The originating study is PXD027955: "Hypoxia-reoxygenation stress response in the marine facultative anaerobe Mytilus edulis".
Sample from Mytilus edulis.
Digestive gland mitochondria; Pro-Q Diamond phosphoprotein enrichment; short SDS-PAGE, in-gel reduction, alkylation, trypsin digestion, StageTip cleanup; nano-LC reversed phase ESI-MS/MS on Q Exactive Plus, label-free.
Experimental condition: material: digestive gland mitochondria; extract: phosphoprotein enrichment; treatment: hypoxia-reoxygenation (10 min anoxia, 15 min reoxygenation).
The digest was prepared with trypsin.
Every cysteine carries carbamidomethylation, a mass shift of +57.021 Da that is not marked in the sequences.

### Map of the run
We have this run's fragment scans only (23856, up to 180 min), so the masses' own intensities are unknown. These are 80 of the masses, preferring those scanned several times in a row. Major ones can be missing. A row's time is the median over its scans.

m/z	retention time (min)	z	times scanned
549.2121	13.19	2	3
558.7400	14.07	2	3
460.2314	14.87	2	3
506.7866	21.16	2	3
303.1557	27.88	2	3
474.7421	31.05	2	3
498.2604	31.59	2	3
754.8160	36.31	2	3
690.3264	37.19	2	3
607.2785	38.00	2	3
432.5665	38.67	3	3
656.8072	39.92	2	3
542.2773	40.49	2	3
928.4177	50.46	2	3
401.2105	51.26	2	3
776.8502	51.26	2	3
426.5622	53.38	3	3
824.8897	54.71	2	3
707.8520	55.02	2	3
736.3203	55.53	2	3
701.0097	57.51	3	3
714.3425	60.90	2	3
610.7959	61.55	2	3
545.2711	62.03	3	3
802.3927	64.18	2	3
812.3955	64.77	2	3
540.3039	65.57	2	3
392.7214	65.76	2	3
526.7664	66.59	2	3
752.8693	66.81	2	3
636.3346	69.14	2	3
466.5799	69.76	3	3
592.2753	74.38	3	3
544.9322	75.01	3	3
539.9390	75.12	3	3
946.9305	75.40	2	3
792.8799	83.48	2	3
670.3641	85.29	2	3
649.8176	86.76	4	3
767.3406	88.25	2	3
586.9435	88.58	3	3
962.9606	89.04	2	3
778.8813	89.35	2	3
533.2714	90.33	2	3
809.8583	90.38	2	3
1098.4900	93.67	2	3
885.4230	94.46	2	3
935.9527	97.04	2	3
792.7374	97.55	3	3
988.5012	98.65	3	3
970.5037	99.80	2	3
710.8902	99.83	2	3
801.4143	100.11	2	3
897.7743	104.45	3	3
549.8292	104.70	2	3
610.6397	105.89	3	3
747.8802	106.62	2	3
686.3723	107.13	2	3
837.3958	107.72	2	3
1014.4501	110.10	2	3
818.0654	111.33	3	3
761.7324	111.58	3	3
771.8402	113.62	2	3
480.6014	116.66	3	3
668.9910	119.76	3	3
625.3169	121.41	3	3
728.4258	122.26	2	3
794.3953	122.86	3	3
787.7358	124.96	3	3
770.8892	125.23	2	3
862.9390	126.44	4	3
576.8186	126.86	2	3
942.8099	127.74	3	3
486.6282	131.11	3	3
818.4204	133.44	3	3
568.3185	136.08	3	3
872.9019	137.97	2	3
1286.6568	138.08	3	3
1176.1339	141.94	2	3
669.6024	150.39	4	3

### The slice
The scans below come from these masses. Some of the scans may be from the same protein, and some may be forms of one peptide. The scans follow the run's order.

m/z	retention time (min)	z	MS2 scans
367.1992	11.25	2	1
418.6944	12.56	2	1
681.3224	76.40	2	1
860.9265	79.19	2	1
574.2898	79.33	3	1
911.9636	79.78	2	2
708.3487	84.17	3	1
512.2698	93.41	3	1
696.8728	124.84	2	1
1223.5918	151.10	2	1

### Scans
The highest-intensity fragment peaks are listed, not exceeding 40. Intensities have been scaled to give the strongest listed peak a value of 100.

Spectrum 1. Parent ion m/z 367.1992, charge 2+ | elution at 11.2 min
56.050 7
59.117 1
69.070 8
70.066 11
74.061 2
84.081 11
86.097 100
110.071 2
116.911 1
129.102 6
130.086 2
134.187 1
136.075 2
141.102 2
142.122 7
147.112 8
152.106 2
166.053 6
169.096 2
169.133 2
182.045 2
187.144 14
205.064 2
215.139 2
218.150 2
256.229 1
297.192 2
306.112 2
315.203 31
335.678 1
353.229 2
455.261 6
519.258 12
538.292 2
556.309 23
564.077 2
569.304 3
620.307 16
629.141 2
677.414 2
Marked peaks: 147.112 -> y1, 218.150 -> y2, 315.203 -> y3, 519.258 -> y5, 620.307 -> y6, 215.139 -> b2, 129.102 -> y1-H2O, 130.086 -> y1-NH3, 297.192 -> y3-H2O, 455.261 -> y5-CH4SO, 556.309 -> y6-CH4SO, 187.144 -> a2, 141.102 -> int PA-CO, 169.096 -> int PA, 205.064 -> int GM[Oxidation], 306.112 -> int TGM[Oxidation], 70.066 -> immonium P, 74.061 -> immonium T, 84.081 -> immonium K-NH3, 86.097 -> immonium L/I
Suggested sequence: ITGM[Oxidation]PAK [very strong]
Source protein: DnaK (MEDL_37204, A0A8S3T4L3)

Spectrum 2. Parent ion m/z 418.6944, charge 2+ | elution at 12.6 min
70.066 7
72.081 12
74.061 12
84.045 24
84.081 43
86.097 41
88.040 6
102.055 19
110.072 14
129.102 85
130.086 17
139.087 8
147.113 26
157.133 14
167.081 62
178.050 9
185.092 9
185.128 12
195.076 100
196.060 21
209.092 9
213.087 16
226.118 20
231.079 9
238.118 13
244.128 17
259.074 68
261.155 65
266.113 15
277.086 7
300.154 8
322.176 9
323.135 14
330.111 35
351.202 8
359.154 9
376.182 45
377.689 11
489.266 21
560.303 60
Marked peaks: 147.113 -> y1, 261.155 -> y2, 376.182 -> y3, 489.266 -> y4, 560.303 -> y5, 277.086 -> b2, 129.102 -> y1-H2O, 130.086 -> y1-NH3, 244.128 -> y2-NH3, 359.154 -> y3-NH3, 213.087 -> b2-CH4SO, 259.074 -> b2-H2O, 330.111 -> b3-H2O, 102.055 -> a1, 157.133 -> int AL-CO, 185.128 -> int AL, 300.154 -> int ALD, 84.045 -> immonium E-H2O, 84.081 -> immonium K-NH3, 86.097 -> immonium L/I, 88.040 -> immonium D
Suggested sequence: EM[Oxidation]ALDNK [very strong]
Source protein: DnaK (MEDL_37204, A0A8S3T4L3)

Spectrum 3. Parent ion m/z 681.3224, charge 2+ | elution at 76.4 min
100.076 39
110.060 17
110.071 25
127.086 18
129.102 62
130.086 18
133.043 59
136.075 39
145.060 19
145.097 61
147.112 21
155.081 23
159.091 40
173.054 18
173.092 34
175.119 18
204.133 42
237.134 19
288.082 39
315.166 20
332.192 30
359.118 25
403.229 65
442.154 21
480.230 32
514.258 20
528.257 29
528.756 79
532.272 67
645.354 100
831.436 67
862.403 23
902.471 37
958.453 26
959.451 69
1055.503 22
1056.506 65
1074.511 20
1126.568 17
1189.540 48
Marked peaks: 147.112 -> y1, 204.133 -> y2, 332.192 -> y3, 403.229 -> y4, 532.272 -> y5, 645.354 -> y6, 831.436 -> y7, 902.471 -> y8, 1074.511 -> y10, 1189.540 -> y11, 173.092 -> b2, 129.102 -> y1-H2O, 130.086 -> y1-NH3, 315.166 -> y3-NH3, 514.258 -> y5-H2O, 1056.506 -> y10-H2O, 528.756 -> y10-H2O^2+, 155.081 -> b2-H2O, 442.154 -> b5-H2O, 145.097 -> a2, 145.060 -> int N[Deamidated]G-CO, 173.054 -> int N[Deamidated]G, 288.082 -> int N[Deamidated]GD, 359.118 -> int N[Deamidated]GDA, 159.091 -> immonium W
Suggested sequence: ATN[Deamidated]GDAWLEAQGK [very strong]
Source protein: DnaK (MEDL_37204, A0A8S3T4L3)

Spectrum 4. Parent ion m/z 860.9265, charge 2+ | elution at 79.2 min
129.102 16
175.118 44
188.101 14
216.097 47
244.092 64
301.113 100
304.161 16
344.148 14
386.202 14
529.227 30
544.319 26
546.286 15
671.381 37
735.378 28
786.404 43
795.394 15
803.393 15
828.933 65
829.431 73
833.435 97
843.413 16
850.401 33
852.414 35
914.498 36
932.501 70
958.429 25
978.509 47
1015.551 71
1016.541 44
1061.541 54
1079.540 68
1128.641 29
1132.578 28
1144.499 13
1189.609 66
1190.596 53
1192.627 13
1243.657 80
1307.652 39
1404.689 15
Marked peaks: 175.118 -> y1, 735.378 -> y6, 850.401 -> y7, 978.509 -> y8, 1079.540 -> y9, 1192.627 -> y10, 1307.652 -> y11, 244.092 -> b2, 301.113 -> b3, 529.227 -> b5, 671.381 -> y6-CH4SO, 786.404 -> y7-CH4SO, 914.498 -> y8-CH4SO, 1015.551 -> y9-CH4SO, 1061.541 -> y9-H2O, 1243.657 -> y11-CH4SO, 216.097 -> a2, 828.933 -> precursor-CH4SO^2+, 852.414 -> precursor-NH3^2+, 829.431 -> precursor-CH4SO^2+ isotope
Suggested sequence: DQGIDITKDTM[Oxidation]ALQR [very strong]
Source protein: DnaK (MEDL_37204, A0A8S3T4L3)

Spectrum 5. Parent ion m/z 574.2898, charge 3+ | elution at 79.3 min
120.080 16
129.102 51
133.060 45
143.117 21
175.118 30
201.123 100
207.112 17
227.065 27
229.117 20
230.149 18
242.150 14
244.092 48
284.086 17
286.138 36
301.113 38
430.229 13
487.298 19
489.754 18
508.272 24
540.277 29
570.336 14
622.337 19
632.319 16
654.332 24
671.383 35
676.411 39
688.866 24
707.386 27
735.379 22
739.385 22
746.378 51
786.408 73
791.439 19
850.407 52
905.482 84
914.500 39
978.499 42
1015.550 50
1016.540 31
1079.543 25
Same neutral mass as scan 4, in a different charge state and at about the same time. The peaks in common include scan 4's b2, b3, y1, y6, y7, y8 and y9.
Marked peaks: 175.118 -> y1, 487.298 -> y4, 735.379 -> y6, 850.407 -> y7, 978.499 -> y8, 489.754 -> y8^2+, 1079.543 -> y9, 540.277 -> y9^2+, 654.332 -> y11^2+, 739.385 -> y13^2+, 244.092 -> b2, 301.113 -> b3, 570.336 -> y5-CH4SO, 671.383 -> y6-CH4SO, 786.408 -> y7-CH4SO, 914.500 -> y8-CH4SO, 1015.550 -> y9-CH4SO, 622.337 -> y11-CH4SO^2+, 707.386 -> y13-CH4SO^2+, 227.065 -> b2-NH3, 284.086 -> b3-NH3, 286.138 -> int GID
Suggested sequence: DQGIDITKDTM[Oxidation]ALQR [very strong]
Source protein: DnaK (MEDL_37204, A0A8S3T4L3)

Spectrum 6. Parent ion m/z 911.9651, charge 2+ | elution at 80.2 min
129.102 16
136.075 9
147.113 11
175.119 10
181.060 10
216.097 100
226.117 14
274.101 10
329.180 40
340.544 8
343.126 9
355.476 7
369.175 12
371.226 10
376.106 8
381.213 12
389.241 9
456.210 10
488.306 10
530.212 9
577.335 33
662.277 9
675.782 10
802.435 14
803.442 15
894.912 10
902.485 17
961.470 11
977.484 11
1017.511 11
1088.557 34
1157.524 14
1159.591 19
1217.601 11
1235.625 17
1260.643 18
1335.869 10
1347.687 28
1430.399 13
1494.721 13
Marked peaks: 147.113 -> y1, 389.241 -> y3, 488.306 -> y4, 902.485 -> y8, 1017.511 -> y9, 1088.557 -> y10, 1159.591 -> y11, 1260.643 -> y12, 1347.687 -> y13, 1494.721 -> y14, 216.097 -> b2, 329.180 -> b3, 129.102 -> y1-H2O, 371.226 -> y3-H2O
Suggested sequence: SQIFSTAADGQTQVEIK [very strong]
Source protein: DnaK (MEDL_37204, A0A8S3T4L3)

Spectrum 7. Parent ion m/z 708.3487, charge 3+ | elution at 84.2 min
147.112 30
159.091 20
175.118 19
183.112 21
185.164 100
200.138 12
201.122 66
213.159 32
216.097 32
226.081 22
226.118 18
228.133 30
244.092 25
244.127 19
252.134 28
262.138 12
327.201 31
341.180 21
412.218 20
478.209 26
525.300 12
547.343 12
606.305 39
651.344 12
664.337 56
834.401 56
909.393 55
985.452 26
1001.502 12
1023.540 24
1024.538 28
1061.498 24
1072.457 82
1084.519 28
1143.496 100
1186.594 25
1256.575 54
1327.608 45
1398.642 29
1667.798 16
Marked peaks: 147.112 -> y1, 262.138 -> y2, 478.209 -> y4, 606.305 -> y5, 909.393 -> y8, 1072.457 -> y9, 1143.496 -> y10, 1256.575 -> y11, 1327.608 -> y12, 1398.642 -> y13, 1667.798 -> y16, 834.401 -> y16^2+, 213.159 -> b2, 327.201 -> b3, 244.127 -> y2-H2O, 185.164 -> a2, 200.138 -> int IN-CO, 216.097 -> int NE-CO, 226.081 -> int NE-H2O, 228.133 -> int IN, 244.092 -> int NE, 341.180 -> int PTAA, 412.218 -> int PTAAA, 525.300 -> int PTAAAL
Suggested sequence: VINEPTAAALAYGMDKSEDK [very strong]
Source protein: DnaK (MEDL_37204, A0A8S3T4L3)

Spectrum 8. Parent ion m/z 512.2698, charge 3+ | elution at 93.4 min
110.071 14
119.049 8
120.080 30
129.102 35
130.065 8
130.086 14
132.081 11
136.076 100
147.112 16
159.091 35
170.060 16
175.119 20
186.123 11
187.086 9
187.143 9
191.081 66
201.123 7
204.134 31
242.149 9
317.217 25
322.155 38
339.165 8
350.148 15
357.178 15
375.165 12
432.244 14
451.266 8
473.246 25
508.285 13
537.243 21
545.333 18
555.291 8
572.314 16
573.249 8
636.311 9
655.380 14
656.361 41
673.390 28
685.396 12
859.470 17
Marked peaks: 175.119 -> y1, 537.243 -> y5, 636.311 -> y6, 573.249 -> b5, 473.246 -> y5-CH4SO, 572.314 -> y6-CH4SO, 685.396 -> y7-CH4SO
Suggested sequence: SDIQEVILVGGM[Oxidation]TR with an M+1 precursor [moderate]
Source protein: DnaK (MEDL_37204, A0A8S3T4L3), if the peptide is right

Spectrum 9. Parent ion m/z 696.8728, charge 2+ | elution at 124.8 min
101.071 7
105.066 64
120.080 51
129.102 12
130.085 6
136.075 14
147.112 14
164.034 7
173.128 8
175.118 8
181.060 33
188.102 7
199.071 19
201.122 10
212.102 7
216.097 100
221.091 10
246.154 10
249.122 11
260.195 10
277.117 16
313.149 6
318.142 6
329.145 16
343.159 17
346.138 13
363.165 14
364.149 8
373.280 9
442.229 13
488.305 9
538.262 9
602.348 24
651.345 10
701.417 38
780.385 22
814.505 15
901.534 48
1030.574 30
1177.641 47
Marked peaks: 147.112 -> y1, 260.195 -> y2, 373.280 -> y3, 488.305 -> y4, 602.348 -> y5, 701.417 -> y6, 814.505 -> y7, 901.534 -> y8, 1030.574 -> y9, 1177.641 -> y10, 216.097 -> b2, 363.165 -> b3, 129.102 -> y1-H2O, 130.085 -> y1-NH3, 199.071 -> b2-NH3, 346.138 -> b3-NH3, 188.102 -> a2, 173.128 -> int SI-CO, 201.122 -> int SI, 249.122 -> int FE-CO, 277.117 -> int FE, 329.145 -> int VND, 343.159 -> int NDL, 364.149 -> int FES, 442.229 -> int IVND, 101.071 -> immonium Q, 120.080 -> immonium F
Suggested sequence: SQFESIVNDLIK [very strong]
Source protein: DnaK (MEDL_37204, A0A8S3T4L3)

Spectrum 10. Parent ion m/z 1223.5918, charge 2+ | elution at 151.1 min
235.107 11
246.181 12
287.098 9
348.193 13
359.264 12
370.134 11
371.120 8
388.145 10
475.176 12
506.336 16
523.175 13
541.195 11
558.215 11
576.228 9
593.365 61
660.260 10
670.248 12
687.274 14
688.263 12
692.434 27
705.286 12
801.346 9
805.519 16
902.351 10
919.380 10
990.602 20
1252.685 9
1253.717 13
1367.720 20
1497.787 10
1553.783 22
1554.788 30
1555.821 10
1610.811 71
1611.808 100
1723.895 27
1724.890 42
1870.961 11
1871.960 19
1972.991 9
Marked peaks: 246.181 -> y2, 359.264 -> y3, 506.336 -> y4, 593.365 -> y5, 692.434 -> y6, 805.519 -> y7, 990.602 -> y9, 1252.685 -> y11, 1367.720 -> y12, 1553.783 -> y14, 1610.811 -> y15, 1723.895 -> y16, 1870.961 -> y17, 475.176 -> b5, 576.228 -> b6, 558.215 -> b6-H2O, 705.286 -> b7-H2O, 235.107 -> int SF, 287.098 -> int NGD, 348.193 -> int SFL, 388.145 -> int TNGD, 1554.788 -> y14 isotope, 1611.808 -> y15 isotope, 1724.890 -> y16 isotope, 1871.960 -> y17 isotope
Suggested sequence: STNGDTFLGGEDFDNALVSFLVK [very strong]
Source protein: DnaK (MEDL_37204, A0A8S3T4L3)

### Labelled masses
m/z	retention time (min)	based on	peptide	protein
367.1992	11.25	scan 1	ITGM[Oxidation]PAK	DnaK (A0A8S3T4L3)
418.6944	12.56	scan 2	EM[Oxidation]ALDNK	DnaK (A0A8S3T4L3)
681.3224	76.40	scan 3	ATN[Deamidated]GDAWLEAQGK	DnaK (A0A8S3T4L3)
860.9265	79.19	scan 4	DQGIDITKDTM[Oxidation]ALQR	DnaK (A0A8S3T4L3)
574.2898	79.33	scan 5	DQGIDITKDTM[Oxidation]ALQR	DnaK (A0A8S3T4L3)
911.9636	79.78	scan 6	SQIFSTAADGQTQVEIK	DnaK (A0A8S3T4L3)
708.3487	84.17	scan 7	VINEPTAAALAYGMDKSEDK	DnaK (A0A8S3T4L3)
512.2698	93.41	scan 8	SDIQEVILVGGM[Oxidation]TR with an M+1 precursor (uncertain)	DnaK (A0A8S3T4L3), if the peptide is right
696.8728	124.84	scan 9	SQFESIVNDLIK	DnaK (A0A8S3T4L3)
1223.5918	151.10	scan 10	STNGDTFLGGEDFDNALVSFLVK	DnaK (A0A8S3T4L3)

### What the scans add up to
- Scans 1, 2, 3, 4, 5, 6, 7, 9 and 10: 8 peptides of DnaK (MEDL_37204, A0A8S3T4L3). These scans cover residues 98-104, 145-157, 217-236, 264-286, 291-305, 347-358, 467-483 and 490-496 of its 697 residues. Scan 8 may belong here too.